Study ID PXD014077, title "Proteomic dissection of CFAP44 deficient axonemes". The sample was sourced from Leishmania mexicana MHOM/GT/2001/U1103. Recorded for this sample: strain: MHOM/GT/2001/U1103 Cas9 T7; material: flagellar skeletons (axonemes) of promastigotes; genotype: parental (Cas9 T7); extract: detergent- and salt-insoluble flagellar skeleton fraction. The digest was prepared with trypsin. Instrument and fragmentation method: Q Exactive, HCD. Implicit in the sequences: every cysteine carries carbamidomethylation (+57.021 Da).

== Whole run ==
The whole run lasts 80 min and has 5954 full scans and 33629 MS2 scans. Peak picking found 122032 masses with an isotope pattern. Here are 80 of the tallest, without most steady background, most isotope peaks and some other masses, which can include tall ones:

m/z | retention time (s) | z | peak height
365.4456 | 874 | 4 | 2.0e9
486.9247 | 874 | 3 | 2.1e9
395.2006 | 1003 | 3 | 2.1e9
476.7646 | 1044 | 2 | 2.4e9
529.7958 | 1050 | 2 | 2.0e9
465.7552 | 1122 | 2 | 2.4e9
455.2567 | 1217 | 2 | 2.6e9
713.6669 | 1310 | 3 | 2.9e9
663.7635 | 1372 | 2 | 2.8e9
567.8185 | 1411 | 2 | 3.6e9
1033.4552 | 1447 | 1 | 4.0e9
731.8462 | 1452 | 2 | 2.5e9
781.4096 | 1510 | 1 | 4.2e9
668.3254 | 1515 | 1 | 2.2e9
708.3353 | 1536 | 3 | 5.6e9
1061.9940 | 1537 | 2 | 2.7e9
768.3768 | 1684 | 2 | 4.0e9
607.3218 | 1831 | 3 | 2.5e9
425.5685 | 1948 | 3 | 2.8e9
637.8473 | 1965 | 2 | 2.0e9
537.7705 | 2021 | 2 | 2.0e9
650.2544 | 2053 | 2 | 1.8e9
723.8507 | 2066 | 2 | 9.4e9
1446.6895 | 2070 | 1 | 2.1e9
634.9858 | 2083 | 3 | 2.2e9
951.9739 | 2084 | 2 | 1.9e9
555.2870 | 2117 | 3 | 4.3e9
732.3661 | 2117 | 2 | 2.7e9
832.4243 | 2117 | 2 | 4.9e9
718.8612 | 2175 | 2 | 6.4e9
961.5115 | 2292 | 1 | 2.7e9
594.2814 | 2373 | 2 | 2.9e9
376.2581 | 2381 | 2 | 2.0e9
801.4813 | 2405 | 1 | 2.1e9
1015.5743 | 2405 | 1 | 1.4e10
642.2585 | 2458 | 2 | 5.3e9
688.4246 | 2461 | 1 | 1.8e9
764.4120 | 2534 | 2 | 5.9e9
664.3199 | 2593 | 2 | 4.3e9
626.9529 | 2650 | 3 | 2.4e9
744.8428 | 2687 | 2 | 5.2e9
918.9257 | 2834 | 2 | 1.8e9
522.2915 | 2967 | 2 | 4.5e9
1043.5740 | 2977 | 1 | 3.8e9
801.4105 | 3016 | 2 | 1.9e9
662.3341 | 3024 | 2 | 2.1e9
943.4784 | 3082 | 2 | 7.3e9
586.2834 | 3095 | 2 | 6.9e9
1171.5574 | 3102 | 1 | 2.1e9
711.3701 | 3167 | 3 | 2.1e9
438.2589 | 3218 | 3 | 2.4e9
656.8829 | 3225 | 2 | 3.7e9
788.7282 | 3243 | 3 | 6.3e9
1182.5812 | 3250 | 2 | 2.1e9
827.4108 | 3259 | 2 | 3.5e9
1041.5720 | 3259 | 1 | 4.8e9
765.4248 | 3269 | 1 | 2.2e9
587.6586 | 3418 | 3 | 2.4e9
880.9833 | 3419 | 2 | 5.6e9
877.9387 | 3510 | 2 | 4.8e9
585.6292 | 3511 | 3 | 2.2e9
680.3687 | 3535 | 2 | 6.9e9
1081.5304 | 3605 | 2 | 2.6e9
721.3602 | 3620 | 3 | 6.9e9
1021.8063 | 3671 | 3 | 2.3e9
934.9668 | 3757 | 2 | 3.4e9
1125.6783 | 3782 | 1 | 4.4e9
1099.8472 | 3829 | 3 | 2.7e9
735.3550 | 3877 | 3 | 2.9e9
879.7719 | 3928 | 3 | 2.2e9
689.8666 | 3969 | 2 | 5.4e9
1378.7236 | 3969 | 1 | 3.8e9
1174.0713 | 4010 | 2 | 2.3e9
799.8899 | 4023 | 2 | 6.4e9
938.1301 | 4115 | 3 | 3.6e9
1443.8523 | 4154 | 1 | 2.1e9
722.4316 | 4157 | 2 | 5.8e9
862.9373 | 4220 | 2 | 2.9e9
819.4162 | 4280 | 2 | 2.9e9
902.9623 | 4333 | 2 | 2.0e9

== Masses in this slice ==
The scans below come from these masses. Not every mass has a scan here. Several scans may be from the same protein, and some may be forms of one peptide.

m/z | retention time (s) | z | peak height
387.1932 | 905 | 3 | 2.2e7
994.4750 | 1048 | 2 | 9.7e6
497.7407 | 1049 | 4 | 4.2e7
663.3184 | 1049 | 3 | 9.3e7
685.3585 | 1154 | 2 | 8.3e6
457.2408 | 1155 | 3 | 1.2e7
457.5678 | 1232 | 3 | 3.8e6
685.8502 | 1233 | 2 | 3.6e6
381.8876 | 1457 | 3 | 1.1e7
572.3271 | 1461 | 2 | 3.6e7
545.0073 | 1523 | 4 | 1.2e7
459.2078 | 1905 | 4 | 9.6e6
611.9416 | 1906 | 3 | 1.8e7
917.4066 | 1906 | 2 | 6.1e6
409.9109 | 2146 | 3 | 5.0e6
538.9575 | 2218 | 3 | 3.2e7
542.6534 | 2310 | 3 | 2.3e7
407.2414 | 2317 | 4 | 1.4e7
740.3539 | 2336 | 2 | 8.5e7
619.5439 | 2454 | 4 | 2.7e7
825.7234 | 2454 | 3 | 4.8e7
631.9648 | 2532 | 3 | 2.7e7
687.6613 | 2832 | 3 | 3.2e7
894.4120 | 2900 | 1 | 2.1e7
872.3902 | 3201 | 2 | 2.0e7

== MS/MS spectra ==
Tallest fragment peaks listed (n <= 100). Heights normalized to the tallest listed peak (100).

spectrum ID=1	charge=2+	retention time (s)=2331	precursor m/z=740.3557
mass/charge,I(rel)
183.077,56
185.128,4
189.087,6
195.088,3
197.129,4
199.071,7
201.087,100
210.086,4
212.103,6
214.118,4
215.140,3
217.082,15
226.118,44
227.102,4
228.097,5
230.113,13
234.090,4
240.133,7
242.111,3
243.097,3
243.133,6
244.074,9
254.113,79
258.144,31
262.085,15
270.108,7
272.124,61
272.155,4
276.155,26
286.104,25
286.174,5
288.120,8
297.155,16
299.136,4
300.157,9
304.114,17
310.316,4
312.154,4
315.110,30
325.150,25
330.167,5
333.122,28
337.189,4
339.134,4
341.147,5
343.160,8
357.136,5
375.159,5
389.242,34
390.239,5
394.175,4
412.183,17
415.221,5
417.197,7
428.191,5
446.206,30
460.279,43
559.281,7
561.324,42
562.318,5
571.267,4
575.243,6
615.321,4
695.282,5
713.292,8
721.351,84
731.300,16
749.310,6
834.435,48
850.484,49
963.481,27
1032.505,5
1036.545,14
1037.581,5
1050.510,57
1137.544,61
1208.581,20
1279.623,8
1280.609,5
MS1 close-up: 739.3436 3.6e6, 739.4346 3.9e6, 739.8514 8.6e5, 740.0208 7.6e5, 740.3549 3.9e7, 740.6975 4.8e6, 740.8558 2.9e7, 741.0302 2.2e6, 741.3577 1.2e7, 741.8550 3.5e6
Interpretation: EAAASSEICTALEK, probability 0.99
Fragment assignments:
mz,ion
183.08,b(2)-H2O+
185.13,int AL
189.09,int SE-CO
199.07,int SE-H2O
201.09,b(2)+
212.10,int AAS-H2O
214.12,int AAA
215.14,int EI-CO
217.08,int SE
230.11,int AAS
234.09,int CT-CO
243.13,int EI
244.07,int CT-H2O
254.11,b(3)-H2O+
258.14,y(2)-H2O+
262.09,int CT
272.12,b(3)+
276.16,y(2)+
286.10,int SSE-H2O
286.17,int TAL
304.11,int SSE
312.15,int SEI-H2O
315.11,int CTA-H2O
325.15,b(4)-H2O+
330.17,int SEI
333.12,int CTA
343.16,b(4)+
389.24,y(3)+
412.18,b(5)-H2O+
415.22,int TALE
417.20,int SSEI
446.21,int ICTA
460.28,y(4)+
561.32,y(5)+
721.35,y(6)+
834.44,y(7)+
963.48,y(8)+
1032.51,y(9)-H2O+
1050.51,y(9)+
1137.54,y(10)+
1208.58,y(11)+
1279.62,y(12)+

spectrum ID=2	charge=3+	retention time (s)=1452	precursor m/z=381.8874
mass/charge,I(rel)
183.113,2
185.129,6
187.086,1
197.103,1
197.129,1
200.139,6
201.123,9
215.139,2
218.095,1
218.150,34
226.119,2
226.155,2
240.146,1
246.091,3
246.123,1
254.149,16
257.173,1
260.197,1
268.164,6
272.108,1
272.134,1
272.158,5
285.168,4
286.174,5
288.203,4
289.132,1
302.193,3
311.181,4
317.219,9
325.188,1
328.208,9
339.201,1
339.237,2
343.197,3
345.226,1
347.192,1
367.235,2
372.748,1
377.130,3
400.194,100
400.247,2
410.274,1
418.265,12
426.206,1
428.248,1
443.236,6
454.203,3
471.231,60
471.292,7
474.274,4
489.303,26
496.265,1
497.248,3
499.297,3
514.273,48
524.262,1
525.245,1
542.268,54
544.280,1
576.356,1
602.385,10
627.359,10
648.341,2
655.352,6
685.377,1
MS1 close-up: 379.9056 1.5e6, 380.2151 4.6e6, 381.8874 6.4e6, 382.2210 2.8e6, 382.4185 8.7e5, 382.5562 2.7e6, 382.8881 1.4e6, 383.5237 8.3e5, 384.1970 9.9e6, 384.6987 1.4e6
Interpretation: RGADAALATVAK, probability 0.99
Fragment assignments:
mz,ion
185.13,int AL
197.10,b(2)-NH3+
200.14,y(2)-H2O+
201.12,y(2)-NH3+
218.15,y(2)+
257.17,a(3)+
268.16,int LAT-H2O
285.17,b(3)+
286.17,int LAT
317.22,y(3)+
328.21,y(7)-H2O++
343.20,int ATVA
400.19,b(4)+
418.27,y(4)+
443.24,a(5)+
454.20,b(5)-NH3+
471.23,b(5)+
471.29,y(5)-H2O+
489.30,y(5)+
514.27,a(6)+
524.26,b(6)-H2O+
525.25,b(6)-NH3+
542.27,b(6)+
602.39,y(6)+
627.36,a(7)+
655.35,b(7)+

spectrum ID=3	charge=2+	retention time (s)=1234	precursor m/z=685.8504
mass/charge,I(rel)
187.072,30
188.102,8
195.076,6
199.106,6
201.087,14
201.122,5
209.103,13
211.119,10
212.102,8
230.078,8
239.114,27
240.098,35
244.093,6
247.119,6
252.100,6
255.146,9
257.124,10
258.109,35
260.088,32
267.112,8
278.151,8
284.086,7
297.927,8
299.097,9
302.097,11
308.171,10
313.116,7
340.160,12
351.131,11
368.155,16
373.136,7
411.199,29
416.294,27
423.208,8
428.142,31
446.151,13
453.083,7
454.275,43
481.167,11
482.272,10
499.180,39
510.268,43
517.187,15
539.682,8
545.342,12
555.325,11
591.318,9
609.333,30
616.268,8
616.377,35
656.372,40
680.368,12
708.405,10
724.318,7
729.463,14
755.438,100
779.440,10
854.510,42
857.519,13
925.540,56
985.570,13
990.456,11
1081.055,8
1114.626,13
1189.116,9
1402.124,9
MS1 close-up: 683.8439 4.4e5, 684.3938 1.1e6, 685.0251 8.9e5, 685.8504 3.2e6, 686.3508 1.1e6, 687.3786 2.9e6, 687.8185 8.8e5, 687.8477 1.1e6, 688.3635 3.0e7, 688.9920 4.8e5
Interpretation: SGN[+0.9840]GEAVVTTHAVK, probability 0.95
Fragment assignments:
mz,ion
230.08,int GN[+0.9840]G
240.10,int GEA-H2O
258.11,int GEA
260.09,b(3)+
284.09,int N[+0.9840]GE-H2O
299.10,b(4)-H2O+
302.10,int N[+0.9840]GE
308.17,int HAV
340.16,int TTH
373.14,int N[+0.9840]GEA
411.20,int TTHA
428.14,b(5)-H2O+
446.15,b(5)+
454.28,y(4)+
499.18,b(6)-H2O+
517.19,b(6)+
555.33,y(5)+
656.37,y(6)+
755.44,y(7)+
854.51,y(8)+
925.54,y(9)+

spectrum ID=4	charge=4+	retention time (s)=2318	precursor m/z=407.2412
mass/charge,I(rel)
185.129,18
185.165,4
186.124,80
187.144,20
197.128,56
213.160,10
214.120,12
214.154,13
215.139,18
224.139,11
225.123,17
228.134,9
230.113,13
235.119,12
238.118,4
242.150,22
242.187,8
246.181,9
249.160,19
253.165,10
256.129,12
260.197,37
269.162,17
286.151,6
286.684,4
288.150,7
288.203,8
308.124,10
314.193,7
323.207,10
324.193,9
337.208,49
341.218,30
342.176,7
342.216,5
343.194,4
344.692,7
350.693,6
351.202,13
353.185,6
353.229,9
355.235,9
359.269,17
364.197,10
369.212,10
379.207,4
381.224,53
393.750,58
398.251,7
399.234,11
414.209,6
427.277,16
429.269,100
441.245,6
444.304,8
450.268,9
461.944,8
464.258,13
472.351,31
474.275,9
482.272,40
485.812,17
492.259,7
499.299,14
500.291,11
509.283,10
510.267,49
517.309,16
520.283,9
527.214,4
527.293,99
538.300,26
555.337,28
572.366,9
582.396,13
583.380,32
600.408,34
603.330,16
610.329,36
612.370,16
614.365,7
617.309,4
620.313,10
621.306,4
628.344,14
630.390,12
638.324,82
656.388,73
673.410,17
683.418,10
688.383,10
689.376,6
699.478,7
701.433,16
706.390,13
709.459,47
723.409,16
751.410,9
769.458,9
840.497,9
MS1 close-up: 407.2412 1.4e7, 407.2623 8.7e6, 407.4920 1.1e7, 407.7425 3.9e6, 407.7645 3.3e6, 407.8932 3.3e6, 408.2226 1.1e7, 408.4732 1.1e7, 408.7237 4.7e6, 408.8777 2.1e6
Interpretation: ELREQLAITQLRR, probability 0.99
Fragment assignments:
mz,ion
215.14,a(2)+
225.12,b(2)-H2O+
256.13,b(4)-NH3++
286.68,y(4)++
314.19,y(2)-NH3+
337.21,y(5)++
381.22,b(3)-H2O+
393.75,y(6)++
398.25,int QLR
399.23,b(3)+
414.21,int REQ
427.28,y(3)-NH3+
429.27,y(7)++
444.30,y(3)+
461.94,y(11)+++
485.81,y(8)++
499.30,int TQLR
510.27,b(4)-H2O+
527.29,int LREQ
555.34,y(4)-NH3+
572.37,y(4)+
614.37,y(10)++
638.32,b(5)-H2O+
656.39,y(5)-NH3+
673.41,y(5)+
751.41,b(6)-H2O+
840.50,y(7)-NH3+

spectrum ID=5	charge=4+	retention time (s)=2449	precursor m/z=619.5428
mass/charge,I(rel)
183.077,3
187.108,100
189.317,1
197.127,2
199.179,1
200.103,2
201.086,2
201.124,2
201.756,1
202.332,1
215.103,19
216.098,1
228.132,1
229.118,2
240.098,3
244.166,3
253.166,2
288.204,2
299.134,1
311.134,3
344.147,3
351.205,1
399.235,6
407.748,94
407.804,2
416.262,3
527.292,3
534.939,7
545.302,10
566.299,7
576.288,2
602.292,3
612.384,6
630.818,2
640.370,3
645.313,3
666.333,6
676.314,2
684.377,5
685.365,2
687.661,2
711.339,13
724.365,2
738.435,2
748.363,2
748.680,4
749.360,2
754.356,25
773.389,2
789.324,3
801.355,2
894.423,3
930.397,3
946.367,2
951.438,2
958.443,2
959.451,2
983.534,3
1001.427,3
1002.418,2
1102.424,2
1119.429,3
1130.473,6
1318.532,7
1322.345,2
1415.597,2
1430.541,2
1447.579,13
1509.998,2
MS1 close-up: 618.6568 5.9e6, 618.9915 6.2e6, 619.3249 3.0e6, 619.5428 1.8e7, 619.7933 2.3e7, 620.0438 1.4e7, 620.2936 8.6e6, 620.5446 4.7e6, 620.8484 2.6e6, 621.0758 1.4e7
Interpretation: DVEAQQSDRDAEMADLREQLR, probability 0.99
Fragment assignments:
mz,ion
183.08,int EA-H2O
187.11,a(2)+
200.10,int AQ
201.09,int EA
201.12,int VE-CO
215.10,b(2)+
216.10,int QS
229.12,int VE
288.20,y(2)+
344.15,b(3)+
351.21,y(5)++
399.24,y(3)-NH3+
407.75,y(6)++
416.26,y(3)+
527.29,y(4)-H2O+
534.94,y(13)+++
545.30,y(4)+
566.30,y(9)++
602.29,y(15)+++
630.82,y(10)++
666.33,y(11)++
684.38,y(5)-NH3+
687.66,y(17)+++
711.34,y(18)+++
754.36,y(19)+++
894.42,y(15)-NH3++
958.44,y(16)-NH3++
983.53,y(8)-NH3+

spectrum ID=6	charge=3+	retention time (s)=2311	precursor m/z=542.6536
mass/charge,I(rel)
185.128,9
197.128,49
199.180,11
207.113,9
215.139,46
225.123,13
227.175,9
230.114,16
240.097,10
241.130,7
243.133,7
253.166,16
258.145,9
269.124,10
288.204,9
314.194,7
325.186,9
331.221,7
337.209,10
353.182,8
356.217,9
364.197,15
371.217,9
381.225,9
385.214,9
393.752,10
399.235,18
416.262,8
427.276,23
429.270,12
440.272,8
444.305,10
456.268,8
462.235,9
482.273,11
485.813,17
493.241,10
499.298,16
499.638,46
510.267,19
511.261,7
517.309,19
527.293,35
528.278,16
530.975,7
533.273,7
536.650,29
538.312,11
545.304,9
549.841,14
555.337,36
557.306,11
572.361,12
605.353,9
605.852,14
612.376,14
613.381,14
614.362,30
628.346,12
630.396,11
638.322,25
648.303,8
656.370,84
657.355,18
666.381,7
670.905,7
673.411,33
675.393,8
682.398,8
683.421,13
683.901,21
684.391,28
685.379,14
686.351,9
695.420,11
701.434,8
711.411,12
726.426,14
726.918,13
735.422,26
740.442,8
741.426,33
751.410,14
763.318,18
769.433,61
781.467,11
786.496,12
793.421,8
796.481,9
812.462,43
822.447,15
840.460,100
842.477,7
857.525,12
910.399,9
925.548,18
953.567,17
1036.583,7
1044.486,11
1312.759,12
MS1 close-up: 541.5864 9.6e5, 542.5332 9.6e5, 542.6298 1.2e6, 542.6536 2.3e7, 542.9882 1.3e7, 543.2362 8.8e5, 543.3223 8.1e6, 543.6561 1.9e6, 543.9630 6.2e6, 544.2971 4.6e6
Same neutral mass as scan 4, at another charge and at about the same time. Recurring here: scan 4's y(3)+, y(4)+, y(5)+, y(5)++, y(6)++, y(7)++, y(8)++ and y(10)++.
Interpretation: ELREQLAITQLRR, probability 0.99
Fragment assignments:
mz,ion
185.13,int LA
215.14,a(2)+
225.12,b(2)-H2O+
230.11,int TQ
243.13,b(2)+
314.19,y(2)-NH3+
331.22,y(2)+
337.21,y(5)++
381.23,b(3)-H2O+
385.21,b(6)++
393.75,y(6)++
399.24,b(3)+
427.28,y(3)-NH3+
429.27,y(7)++
444.31,y(3)+
485.81,y(8)++
499.30,int TQLR
499.64,y(12)+++
510.27,b(4)-H2O+
527.29,int LREQ
528.28,b(4)+
536.65,parent-H2O+++
549.84,y(9)++
555.34,y(4)-NH3+
572.36,y(4)+
605.35,y(10)-H2O++
605.85,y(10)-NH3++
614.36,y(10)++
638.32,b(5)-H2O+
673.41,y(5)+
683.90,y(11)-NH3++
726.43,b(12)++
740.44,y(12)-NH3++
751.41,b(6)-H2O+
786.50,y(6)+
812.46,a(7)+
822.45,b(7)-H2O+
840.46,b(7)+
857.53,y(7)+
1036.58,b(9)-H2O+

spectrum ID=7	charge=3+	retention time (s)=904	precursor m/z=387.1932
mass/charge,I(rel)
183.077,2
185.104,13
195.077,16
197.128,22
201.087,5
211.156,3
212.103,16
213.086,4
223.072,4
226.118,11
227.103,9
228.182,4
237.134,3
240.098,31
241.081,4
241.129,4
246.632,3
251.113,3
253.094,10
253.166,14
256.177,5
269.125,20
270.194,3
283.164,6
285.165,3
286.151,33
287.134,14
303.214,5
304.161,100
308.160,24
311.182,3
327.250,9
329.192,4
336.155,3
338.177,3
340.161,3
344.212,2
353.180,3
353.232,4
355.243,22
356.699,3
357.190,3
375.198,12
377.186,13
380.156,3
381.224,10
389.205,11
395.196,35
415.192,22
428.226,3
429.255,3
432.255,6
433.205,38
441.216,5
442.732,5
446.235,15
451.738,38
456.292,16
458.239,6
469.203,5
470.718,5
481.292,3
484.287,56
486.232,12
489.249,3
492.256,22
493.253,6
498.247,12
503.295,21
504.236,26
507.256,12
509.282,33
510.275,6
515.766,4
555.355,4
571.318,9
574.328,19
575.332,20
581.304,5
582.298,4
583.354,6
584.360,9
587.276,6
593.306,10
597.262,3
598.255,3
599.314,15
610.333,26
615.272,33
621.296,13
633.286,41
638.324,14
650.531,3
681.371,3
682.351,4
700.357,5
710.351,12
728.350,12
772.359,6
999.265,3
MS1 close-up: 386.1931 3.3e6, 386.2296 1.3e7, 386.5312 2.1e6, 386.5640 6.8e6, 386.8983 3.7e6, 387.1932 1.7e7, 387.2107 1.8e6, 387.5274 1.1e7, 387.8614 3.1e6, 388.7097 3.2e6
Interpretation: EQLREAEER, probability 0.90
Fragment assignments:
mz,ion
183.08,int EA-H2O
201.09,int EA
240.10,b(2)-H2O+
241.08,b(2)-NH3+
270.19,int LR
286.15,y(2)-H2O+
287.13,y(2)-NH3+
304.16,y(2)+
353.18,b(3)-H2O+
357.19,int REA
395.20,y(6)++
415.19,y(3)-H2O+
433.21,y(3)+
442.73,y(7)-H2O++
451.74,y(7)++
486.23,y(4)-H2O+
504.24,y(4)+
507.26,y(8)-NH3++
509.28,b(4)-H2O+
515.77,y(8)++
615.27,y(5)-H2O+
633.29,y(5)+
638.32,b(5)-H2O+
710.35,b(6)-NH3+
772.36,y(6)-NH3+
Further peaks fit a co-eluting peptide: RVVEVAAERK (3+), giving b(2)+ 256.18, y(2)+ 303.21, b(3)+ 355.24, y(3)+ 432.26, b(4)+ 484.29, y(4)+ 503.30, y(5)+ 574.33, b(5)+ 583.35

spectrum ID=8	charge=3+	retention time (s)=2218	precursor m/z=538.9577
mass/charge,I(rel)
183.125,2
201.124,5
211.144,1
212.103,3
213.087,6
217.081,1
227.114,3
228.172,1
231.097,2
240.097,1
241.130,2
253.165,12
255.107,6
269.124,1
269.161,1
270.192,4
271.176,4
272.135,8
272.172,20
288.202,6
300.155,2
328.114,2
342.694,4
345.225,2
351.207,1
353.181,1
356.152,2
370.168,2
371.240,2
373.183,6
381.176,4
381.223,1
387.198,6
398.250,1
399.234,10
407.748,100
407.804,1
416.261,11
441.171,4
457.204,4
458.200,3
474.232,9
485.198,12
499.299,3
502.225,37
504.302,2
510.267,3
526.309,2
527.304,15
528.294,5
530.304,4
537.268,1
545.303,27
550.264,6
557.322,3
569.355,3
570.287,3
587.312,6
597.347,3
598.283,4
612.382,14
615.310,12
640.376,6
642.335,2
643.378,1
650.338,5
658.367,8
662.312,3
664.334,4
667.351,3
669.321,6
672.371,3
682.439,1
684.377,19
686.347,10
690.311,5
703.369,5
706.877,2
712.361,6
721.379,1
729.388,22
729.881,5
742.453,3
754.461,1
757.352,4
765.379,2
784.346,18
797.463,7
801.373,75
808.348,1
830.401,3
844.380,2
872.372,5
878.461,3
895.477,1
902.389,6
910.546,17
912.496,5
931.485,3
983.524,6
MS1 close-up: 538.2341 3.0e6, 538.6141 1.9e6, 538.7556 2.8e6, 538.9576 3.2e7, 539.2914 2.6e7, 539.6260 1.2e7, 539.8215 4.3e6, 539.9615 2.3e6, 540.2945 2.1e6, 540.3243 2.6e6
Interpretation: RDTEIADLREQLR, probability 0.99
Fragment assignments:
mz,ion
213.09,int TE-H2O
217.08,int DT
231.10,int TE
255.11,b(2)-NH3+
270.19,y(2)-H2O+
271.18,y(2)-NH3+
272.14,b(2)+
288.20,y(2)+
300.16,int IAD
342.69,y(5)-NH3++
351.21,y(5)++
356.15,b(3)-NH3+
373.18,b(3)+
398.25,y(3)-H2O+
399.23,y(3)-NH3+
407.75,y(6)++
416.26,y(3)+
474.23,a(4)+
485.20,b(4)-NH3+
502.23,b(4)+
545.30,y(4)+
557.32,y(9)++
587.31,a(5)+
598.28,b(5)-NH3+
615.31,b(5)+
664.33,b(11)++
669.32,b(6)-NH3+
672.37,y(11)++
684.38,y(5)-NH3+
686.35,b(6)+
712.36,b(12)-NH3++
729.88,y(12)++
784.35,b(7)-NH3+
797.46,y(6)-NH3+
801.37,b(7)+
912.50,y(7)-NH3+
983.52,y(8)-NH3+

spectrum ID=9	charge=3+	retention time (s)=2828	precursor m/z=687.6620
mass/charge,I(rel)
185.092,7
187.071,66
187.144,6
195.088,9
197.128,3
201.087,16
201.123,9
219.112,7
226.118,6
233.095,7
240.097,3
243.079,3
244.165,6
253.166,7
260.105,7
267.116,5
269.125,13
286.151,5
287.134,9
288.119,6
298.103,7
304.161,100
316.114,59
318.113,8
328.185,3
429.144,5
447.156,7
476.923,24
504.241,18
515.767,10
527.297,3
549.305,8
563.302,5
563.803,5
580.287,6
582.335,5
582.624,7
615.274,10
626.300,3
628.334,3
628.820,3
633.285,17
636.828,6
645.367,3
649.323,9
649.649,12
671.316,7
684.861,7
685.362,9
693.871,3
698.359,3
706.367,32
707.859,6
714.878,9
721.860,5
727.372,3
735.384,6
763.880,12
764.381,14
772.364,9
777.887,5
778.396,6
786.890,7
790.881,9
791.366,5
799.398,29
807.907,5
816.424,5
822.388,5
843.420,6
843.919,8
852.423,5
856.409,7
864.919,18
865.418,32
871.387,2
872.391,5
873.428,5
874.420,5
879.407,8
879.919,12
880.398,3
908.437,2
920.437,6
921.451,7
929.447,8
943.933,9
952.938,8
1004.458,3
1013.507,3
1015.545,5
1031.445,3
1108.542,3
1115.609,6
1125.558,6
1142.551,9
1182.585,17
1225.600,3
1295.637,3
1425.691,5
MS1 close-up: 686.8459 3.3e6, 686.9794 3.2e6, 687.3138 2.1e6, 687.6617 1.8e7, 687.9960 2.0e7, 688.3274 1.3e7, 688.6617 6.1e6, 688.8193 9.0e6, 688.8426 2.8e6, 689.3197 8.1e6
Against scan 7, the neutral mass is about 901.41 Da heavier. Recurring here: scan 7's y(2)+, y(4)+, y(5)+ and y(8)++.
Interpretation: DAEMADLREQLREAEER, probability 0.99
Fragment assignments:
mz,ion
187.07,b(2)+
201.09,int AE
286.15,y(2)-H2O+
287.13,y(2)-NH3+
288.12,a(3)+
298.10,b(3)-H2O+
304.16,y(2)+
316.11,b(3)+
318.11,int MAD
429.14,b(4)-H2O+
447.16,b(4)+
504.24,y(4)+
515.77,y(8)++
527.30,int LREQ
580.29,y(9)++
582.62,y(14)+++
615.27,y(5)-H2O+
633.29,y(5)+
706.37,y(11)-NH3++
714.88,y(11)++
763.88,y(12)-NH3++
764.38,y(12)-NH3++ 13C
772.36,y(6)-NH3+
799.40,y(13)-NH3++
807.91,y(13)++
864.92,y(14)-NH3++
865.42,y(14)-NH3++ 13C
873.43,y(14)++
879.41,b(15)++
929.45,y(15)-NH3++
943.93,b(16)++
1013.51,y(8)-NH3+
1031.45,b(9)+
1142.55,y(9)-NH3+

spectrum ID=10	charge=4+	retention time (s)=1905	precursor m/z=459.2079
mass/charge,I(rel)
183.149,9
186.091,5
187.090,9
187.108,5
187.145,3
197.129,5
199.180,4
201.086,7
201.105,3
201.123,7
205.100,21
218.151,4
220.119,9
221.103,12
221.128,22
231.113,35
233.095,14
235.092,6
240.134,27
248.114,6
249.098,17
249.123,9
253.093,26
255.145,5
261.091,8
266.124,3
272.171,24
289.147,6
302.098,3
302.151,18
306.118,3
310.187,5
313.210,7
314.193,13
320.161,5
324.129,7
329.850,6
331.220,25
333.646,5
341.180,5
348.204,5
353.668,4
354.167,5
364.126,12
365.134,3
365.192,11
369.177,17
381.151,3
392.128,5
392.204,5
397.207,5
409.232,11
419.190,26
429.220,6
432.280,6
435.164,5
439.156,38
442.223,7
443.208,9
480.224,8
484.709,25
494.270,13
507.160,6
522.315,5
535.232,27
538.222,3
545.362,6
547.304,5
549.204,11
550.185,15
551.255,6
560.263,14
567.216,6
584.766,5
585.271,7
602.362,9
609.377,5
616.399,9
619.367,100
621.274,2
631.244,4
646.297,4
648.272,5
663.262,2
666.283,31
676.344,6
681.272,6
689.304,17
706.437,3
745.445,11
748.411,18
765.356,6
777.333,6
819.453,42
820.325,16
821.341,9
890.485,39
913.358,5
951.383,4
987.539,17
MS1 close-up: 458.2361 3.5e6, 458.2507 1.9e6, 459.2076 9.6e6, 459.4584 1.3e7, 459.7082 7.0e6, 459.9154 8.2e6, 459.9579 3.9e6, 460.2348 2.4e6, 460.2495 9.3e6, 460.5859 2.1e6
Interpretation: VQHDADVTMMEMDRR, probability 0.99
Fragment assignments:
mz,ion
289.15,y(4)++
302.10,int DAD
313.21,y(2)-H2O+
314.19,y(2)-NH3+
324.13,int HDA
331.22,y(2)+
333.65,b(6)++
353.67,y(5)++
365.19,b(3)+
381.15,int QHD
392.13,int MME
419.19,y(6)++
429.22,y(3)-NH3+
439.16,int HDAD
480.22,b(4)+
484.71,y(7)++
507.16,int MEMD
535.23,y(8)++
551.26,b(5)+
560.26,y(4)-NH3+
584.77,y(9)++
585.27,y(9)++ 13C
648.27,b(6)-H2O+
666.28,b(6)+
689.30,y(5)-NH3+
765.36,b(7)+
821.34,b(14)-H2O++
951.38,y(7)-NH3+

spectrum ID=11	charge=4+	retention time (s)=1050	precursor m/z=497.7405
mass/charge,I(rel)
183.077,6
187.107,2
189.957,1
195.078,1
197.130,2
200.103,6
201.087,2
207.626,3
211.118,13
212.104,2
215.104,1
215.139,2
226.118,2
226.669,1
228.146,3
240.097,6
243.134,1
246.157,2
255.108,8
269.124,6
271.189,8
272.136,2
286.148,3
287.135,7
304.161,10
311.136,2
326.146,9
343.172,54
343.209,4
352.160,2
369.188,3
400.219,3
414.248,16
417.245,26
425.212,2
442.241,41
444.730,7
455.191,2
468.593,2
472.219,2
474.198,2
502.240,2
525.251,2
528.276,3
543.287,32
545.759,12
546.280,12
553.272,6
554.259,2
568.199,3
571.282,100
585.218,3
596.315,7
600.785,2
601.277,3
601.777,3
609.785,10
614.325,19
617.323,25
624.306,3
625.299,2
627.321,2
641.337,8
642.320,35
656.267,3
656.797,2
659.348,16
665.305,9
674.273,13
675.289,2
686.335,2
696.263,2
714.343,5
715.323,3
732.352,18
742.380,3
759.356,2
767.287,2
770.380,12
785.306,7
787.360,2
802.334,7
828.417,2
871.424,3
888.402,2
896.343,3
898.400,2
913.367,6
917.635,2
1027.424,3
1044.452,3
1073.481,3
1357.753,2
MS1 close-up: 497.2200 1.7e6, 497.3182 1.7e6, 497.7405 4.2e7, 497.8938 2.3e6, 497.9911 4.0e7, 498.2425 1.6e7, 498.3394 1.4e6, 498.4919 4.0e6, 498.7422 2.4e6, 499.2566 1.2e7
Interpretation: ARDVEAQQSDRDAEIER, probability 0.99
Fragment assignments:
mz,ion
183.08,int EA-H2O
187.11,int DV-CO
200.10,int AQ
201.09,int EA
211.12,b(2)-NH3+
215.10,int DV
215.14,int EI-CO
228.15,b(2)+
243.13,int EI
272.14,int RD
286.15,b(5)++
287.14,y(2)-NH3+
304.16,y(2)+
326.15,b(3)-NH3+
343.17,b(3)+
400.22,y(3)-NH3+
414.25,a(4)+
417.25,y(3)+
425.21,b(4)-NH3+
442.24,b(4)+
444.73,y(7)++
502.24,y(8)++
528.28,y(4)-H2O+
543.29,a(5)+
545.76,y(9)++
553.27,b(5)-H2O+
554.26,b(5)-NH3+
571.28,b(5)+
600.79,y(10)-H2O++
601.28,y(10)-NH3++
601.78,y(10)-NH3++ 13C
609.79,y(10)++
614.33,a(6)+
617.32,y(5)+
624.31,b(6)-H2O+
625.30,b(6)-NH3+
642.32,b(6)+
665.31,y(11)-NH3++
714.34,y(6)-H2O+
715.32,y(6)-NH3+
732.35,y(6)+
742.38,a(7)+
770.38,b(7)+
871.42,y(7)-NH3+
1073.48,y(9)-NH3+

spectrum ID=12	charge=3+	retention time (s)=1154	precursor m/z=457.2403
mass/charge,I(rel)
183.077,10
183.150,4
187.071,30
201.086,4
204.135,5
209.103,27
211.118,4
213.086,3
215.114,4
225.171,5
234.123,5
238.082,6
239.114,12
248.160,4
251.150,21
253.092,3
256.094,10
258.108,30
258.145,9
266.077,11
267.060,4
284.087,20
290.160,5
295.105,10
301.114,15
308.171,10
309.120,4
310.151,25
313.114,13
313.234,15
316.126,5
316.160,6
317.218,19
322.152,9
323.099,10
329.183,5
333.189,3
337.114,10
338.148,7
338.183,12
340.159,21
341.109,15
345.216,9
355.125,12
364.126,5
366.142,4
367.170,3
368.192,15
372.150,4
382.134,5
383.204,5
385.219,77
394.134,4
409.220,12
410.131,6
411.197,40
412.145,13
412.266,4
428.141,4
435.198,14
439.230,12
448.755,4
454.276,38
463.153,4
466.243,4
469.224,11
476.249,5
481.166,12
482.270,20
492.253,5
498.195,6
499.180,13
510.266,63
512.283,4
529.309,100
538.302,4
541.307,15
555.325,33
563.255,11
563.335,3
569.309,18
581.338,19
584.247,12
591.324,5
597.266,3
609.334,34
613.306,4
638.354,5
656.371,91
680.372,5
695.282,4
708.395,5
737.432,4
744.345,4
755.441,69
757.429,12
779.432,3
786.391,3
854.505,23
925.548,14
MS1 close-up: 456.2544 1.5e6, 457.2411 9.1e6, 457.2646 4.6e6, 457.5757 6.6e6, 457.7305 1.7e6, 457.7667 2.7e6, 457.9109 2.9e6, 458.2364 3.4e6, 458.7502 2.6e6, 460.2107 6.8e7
Relative to scan 3, this peptide measures about 0.99 Da lighter. Shared peaks include that scan's y(4)+, y(5)+, y(6)+, y(7)+, y(8)+ and y(9)+.
Interpretation: SGNGEAVVTTHAVK, probability 0.99
Fragment assignments:
mz,ion
258.11,int GEA
301.11,int NGE
308.17,int HAV
310.15,int THA
316.13,b(4)+
317.22,y(3)+
322.15,int TTH-H2O
340.16,int TTH
372.15,int NGEA
409.22,y(12)+++
411.20,int TTHA
428.14,b(5)-NH3+
439.23,int VTTH
454.28,y(4)+
498.20,b(6)-H2O+
499.18,b(6)-NH3+
538.30,y(5)-NH3+
555.33,y(5)+
597.27,b(7)-H2O+
638.35,y(6)-H2O+
656.37,y(6)+
737.43,y(7)-H2O+
755.44,y(7)+
854.51,y(8)+
925.55,y(9)+

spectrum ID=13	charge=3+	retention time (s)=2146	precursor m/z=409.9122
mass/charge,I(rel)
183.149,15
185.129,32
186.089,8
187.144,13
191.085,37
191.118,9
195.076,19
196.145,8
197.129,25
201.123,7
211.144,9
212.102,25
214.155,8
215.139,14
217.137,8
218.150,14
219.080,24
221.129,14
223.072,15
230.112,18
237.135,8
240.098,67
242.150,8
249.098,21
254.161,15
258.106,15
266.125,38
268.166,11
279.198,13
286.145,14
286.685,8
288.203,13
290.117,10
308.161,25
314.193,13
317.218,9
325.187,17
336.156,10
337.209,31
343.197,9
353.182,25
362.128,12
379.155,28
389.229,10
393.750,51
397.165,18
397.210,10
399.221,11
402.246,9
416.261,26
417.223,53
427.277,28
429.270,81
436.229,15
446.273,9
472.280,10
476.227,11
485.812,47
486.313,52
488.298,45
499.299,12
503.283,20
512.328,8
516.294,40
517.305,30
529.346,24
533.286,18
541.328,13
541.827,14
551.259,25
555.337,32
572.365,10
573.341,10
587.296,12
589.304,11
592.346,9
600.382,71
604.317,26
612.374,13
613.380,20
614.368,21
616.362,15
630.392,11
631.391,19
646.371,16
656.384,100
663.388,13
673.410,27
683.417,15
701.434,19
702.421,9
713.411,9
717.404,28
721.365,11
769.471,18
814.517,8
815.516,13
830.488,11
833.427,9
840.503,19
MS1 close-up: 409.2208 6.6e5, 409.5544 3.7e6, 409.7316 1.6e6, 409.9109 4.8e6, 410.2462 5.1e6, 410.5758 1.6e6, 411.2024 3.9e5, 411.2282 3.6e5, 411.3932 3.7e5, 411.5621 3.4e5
Against scan 4, this peptide measures about 398.22 Da lighter. Recurring here: that scan's y(4)+, y(4)++, y(5)+, y(5)++, y(6)++, y(7)++ and y(8)++.
Interpretation: EQLAITQLRR, probability 0.99
Fragment assignments:
mz,ion
230.11,a(2)+
240.10,b(2)-H2O+
258.11,b(2)+
286.69,y(4)++
314.19,y(2)-NH3+
337.21,y(5)++
343.20,a(3)+
353.18,b(3)-H2O+
393.75,y(6)++
427.28,y(3)-NH3+
429.27,y(7)++
485.81,y(8)++
486.31,y(8)++ 13C
499.30,int TQLR
541.33,y(9)-NH3++
541.83,y(9)-NH3++ 13C
555.34,y(4)-NH3+
572.37,y(4)+
656.38,y(5)-NH3+
673.41,y(5)+
769.47,y(6)-NH3+
840.50,y(7)-NH3+

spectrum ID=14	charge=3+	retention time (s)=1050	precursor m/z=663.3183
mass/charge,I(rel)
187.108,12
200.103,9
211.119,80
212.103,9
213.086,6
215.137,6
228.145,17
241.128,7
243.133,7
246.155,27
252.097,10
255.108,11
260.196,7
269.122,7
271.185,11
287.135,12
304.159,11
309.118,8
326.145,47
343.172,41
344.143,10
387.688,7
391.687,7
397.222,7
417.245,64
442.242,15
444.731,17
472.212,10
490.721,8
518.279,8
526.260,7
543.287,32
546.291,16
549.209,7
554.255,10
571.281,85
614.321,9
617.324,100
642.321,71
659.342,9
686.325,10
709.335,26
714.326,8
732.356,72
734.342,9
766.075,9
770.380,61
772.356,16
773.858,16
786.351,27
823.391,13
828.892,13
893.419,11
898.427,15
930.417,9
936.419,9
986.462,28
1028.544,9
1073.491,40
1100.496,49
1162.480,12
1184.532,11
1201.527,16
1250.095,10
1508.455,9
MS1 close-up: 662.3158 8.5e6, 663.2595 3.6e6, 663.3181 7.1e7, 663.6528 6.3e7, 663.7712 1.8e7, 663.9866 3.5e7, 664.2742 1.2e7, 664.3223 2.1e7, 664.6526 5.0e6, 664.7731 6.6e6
The same neutral mass as scan 11, in a different charge state and at about the same time. Recurring here: scan 11's b(5)+, b(6)+, b(7)+, y(2)+, y(3)+, y(5)+, y(6)+ and y(7)++.
Interpretation: ARDVEAQQSDRDAEIER, probability 0.99
Fragment assignments:
mz,ion
200.10,int AQ
211.12,b(2)-NH3+
215.14,int EI-CO
228.15,b(2)+
243.13,int EI
287.14,y(2)-NH3+
304.16,y(2)+
326.15,b(3)-NH3+
343.17,b(3)+
344.14,int DVE
417.25,y(3)+
442.24,b(4)+
444.73,y(7)++
472.21,int RDAE
543.29,a(5)+
546.29,y(4)+
554.26,b(5)-NH3+
571.28,b(5)+
614.32,a(6)+
617.32,y(5)+
642.32,b(6)+
686.33,b(12)++
709.34,y(12)++
732.36,y(6)+
770.38,b(7)+
773.86,y(13)++
786.35,b(14)++
823.39,y(14)++
898.43,b(8)+
986.46,y(8)-NH3+
1073.49,y(9)-NH3+
1100.50,b(10)+
1201.53,y(10)-NH3+

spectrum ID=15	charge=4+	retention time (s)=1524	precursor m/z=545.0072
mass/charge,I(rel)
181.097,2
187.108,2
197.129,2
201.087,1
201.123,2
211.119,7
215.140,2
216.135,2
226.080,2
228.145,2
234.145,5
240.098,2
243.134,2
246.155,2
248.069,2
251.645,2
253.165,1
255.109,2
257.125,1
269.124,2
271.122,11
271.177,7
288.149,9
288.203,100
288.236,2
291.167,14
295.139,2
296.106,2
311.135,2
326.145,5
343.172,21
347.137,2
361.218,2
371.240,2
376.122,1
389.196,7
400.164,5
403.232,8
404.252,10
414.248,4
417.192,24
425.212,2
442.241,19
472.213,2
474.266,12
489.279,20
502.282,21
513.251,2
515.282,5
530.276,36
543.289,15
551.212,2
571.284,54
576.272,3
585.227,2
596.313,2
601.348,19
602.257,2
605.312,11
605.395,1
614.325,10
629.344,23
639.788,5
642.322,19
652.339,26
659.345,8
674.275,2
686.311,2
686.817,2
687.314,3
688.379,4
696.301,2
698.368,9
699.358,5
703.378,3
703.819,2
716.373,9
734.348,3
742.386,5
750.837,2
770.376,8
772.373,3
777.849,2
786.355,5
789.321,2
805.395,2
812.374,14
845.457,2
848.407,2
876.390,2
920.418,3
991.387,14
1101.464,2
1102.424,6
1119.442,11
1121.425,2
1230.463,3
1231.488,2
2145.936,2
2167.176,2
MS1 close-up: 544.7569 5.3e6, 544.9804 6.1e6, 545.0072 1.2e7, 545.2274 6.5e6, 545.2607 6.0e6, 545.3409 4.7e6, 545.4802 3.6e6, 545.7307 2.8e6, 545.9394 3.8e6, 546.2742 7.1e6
Interpretation: ARDVEAQQSDRDAEMADLR as its M+1 isotope, probability 0.99
Fragment assignments:
mz,ion
211.12,b(2)-NH3+
228.15,b(2)+
271.18,y(2)-NH3+
288.20,y(2)+
326.15,b(3)-NH3+
343.17,b(3)+
403.23,y(3)+
414.25,a(4)+
425.21,b(4)-NH3+
442.24,b(4)+
472.21,int RDAE
474.27,y(4)+
543.29,a(5)+
571.28,b(5)+
605.31,y(5)+
614.33,a(6)+
639.79,y(11)++
642.32,b(6)+
686.31,b(12)++
686.82,b(12)++ 13C
687.31,b(12)++ 13C2
703.82,y(12)++
734.35,y(6)+
742.39,a(7)+
770.38,b(7)+
777.85,b(14)-NH3++
786.36,b(14)++
805.40,y(7)+
920.42,y(8)+

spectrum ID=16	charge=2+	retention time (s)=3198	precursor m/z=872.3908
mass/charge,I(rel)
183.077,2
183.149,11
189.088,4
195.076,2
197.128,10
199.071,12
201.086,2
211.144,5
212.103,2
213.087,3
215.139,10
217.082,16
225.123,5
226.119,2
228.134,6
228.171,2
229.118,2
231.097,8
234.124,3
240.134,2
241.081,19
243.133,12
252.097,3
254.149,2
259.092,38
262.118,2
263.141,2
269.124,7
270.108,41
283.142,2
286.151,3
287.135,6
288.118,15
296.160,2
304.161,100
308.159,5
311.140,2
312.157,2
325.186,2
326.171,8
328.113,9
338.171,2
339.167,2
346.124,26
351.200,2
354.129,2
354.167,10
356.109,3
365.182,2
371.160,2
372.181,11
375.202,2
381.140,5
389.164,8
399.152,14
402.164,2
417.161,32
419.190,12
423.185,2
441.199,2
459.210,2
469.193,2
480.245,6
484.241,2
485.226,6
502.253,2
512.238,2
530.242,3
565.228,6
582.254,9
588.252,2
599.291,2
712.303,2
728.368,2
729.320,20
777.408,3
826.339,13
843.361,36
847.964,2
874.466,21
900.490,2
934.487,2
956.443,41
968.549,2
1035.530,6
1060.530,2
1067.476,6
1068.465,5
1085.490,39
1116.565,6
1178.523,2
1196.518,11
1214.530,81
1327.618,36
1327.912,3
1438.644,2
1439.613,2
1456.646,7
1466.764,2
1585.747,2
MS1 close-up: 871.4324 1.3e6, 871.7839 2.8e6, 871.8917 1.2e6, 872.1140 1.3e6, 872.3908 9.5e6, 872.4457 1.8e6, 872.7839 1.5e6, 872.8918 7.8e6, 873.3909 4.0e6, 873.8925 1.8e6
Interpretation: ASEEIEELNFYDER, probability 0.99
Fragment assignments:
mz,ion
189.09,int SE-CO
199.07,int SE-H2O
215.14,int EI-CO
217.08,int SE
225.12,int EI-H2O
228.13,int LN
231.10,int EE-CO
234.12,int NF-CO
241.08,int EE-H2O
243.13,int EI
259.09,int EE
262.12,int NF
270.11,b(3)-H2O+
283.14,int FY-CO
286.15,y(2)-H2O+
287.14,y(2)-NH3+
288.12,b(3)+
304.16,y(2)+
311.14,int FY
328.11,int SEE-H2O
346.12,int SEE
375.20,int LNF
389.16,a(4)+
399.15,b(4)-H2O+
402.16,y(3)-NH3+
417.16,b(4)+
419.19,y(3)+
459.21,int SEEI
502.25,a(5)+
512.24,b(5)-H2O+
530.24,b(5)+
565.23,y(4)-NH3+
582.25,y(4)+
729.32,y(5)+
826.34,y(6)-NH3+
843.36,y(6)+
956.44,y(7)+
1067.48,y(8)-H2O+
1068.47,y(8)-NH3+
1085.49,y(8)+
1196.52,y(9)-H2O+
1214.53,y(9)+
1327.62,y(10)+
1438.64,y(11)-H2O+
1439.61,y(11)-NH3+
1456.65,y(11)+

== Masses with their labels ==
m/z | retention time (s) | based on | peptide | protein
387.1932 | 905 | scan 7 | EQLREAEER | Flagellar attachment zone protein 1 conserved domain-containing protein (E9AVW4)
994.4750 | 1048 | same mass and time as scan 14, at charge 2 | ARDVEAQQSDRDAEIER | Flagellar attachment zone protein 1 conserved domain-containing protein (E9AVW4)
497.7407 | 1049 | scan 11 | ARDVEAQQSDRDAEIER | Flagellar attachment zone protein 1 conserved domain-containing protein (E9AVW4)
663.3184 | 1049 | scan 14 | ARDVEAQQSDRDAEIER | Flagellar attachment zone protein 1 conserved domain-containing protein (E9AVW4)
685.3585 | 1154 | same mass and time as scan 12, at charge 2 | SGNGEAVVTTHAVK | Flagellar attachment zone protein 1 conserved domain-containing protein (E9AVW4)
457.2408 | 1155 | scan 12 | SGNGEAVVTTHAVK | Flagellar attachment zone protein 1 conserved domain-containing protein (E9AVW4)
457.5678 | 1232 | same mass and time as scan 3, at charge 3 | SGN[+0.9840]GEAVVTTHAVK | Flagellar attachment zone protein 1 conserved domain-containing protein (E9AVW4)
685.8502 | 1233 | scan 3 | SGN[+0.9840]GEAVVTTHAVK | Flagellar attachment zone protein 1 conserved domain-containing protein (E9AVW4)
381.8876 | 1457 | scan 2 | RGADAALATVAK | Flagellar attachment zone protein 1 conserved domain-containing protein (E9AVW4)
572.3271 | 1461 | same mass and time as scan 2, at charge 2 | RGADAALATVAK | Flagellar attachment zone protein 1 conserved domain-containing protein (E9AVW4)
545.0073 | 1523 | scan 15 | ARDVEAQQSDRDAEMADLR as its M+1 isotope | Flagellar attachment zone protein 1 conserved domain-containing protein (E9AVW4)
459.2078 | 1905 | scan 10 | VQHDADVTMMEMDRR | Flagellar attachment zone protein 1 conserved domain-containing protein (E9AVW4)
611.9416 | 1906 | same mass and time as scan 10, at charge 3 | VQHDADVTMMEMDRR | Flagellar attachment zone protein 1 conserved domain-containing protein (E9AVW4)
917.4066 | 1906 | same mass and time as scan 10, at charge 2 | VQHDADVTMMEMDRR | Flagellar attachment zone protein 1 conserved domain-containing protein (E9AVW4)
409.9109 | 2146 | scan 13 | EQLAITQLRR | Flagellar attachment zone protein 1 conserved domain-containing protein (E9AVW4)
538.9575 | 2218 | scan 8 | RDTEIADLREQLR | Flagellar attachment zone protein 1 conserved domain-containing protein (E9AVW4)
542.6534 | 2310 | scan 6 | ELREQLAITQLRR | Flagellar attachment zone protein 1 conserved domain-containing protein (E9AVW4)
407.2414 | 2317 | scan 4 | ELREQLAITQLRR | Flagellar attachment zone protein 1 conserved domain-containing protein (E9AVW4)
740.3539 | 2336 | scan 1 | EAAASSEICTALEK | Flagellar attachment zone protein 1 conserved domain-containing protein (E9AVW4)
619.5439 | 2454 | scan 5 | DVEAQQSDRDAEMADLREQLR | Flagellar attachment zone protein 1 conserved domain-containing protein (E9AVW4)
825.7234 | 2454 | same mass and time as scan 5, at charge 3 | DVEAQQSDRDAEMADLREQLR | Flagellar attachment zone protein 1 conserved domain-containing protein (E9AVW4)
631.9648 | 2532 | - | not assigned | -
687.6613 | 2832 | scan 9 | DAEMADLREQLREAEER | Flagellar attachment zone protein 1 conserved domain-containing protein (E9AVW4)
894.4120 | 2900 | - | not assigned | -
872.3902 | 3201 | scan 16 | ASEEIEELNFYDER | Flagellar attachment zone protein 1 conserved domain-containing protein (E9AVW4)

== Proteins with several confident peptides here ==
- Scans 1, 2, 3, 4, 5, 6, 7, 8, 9, 10, 11, 12, 13, 14, 15 and 16: 13 peptides of Flagellar attachment zone protein 1 conserved domain-containing protein (LMXM_22_1320, E9AVW4). These scans cover residues 961-974, 978-991, 1043-1057, 1078-1102, 1107-1120, 1131-1143, 1186-1225 and 1231-1247 of its 3925 residues.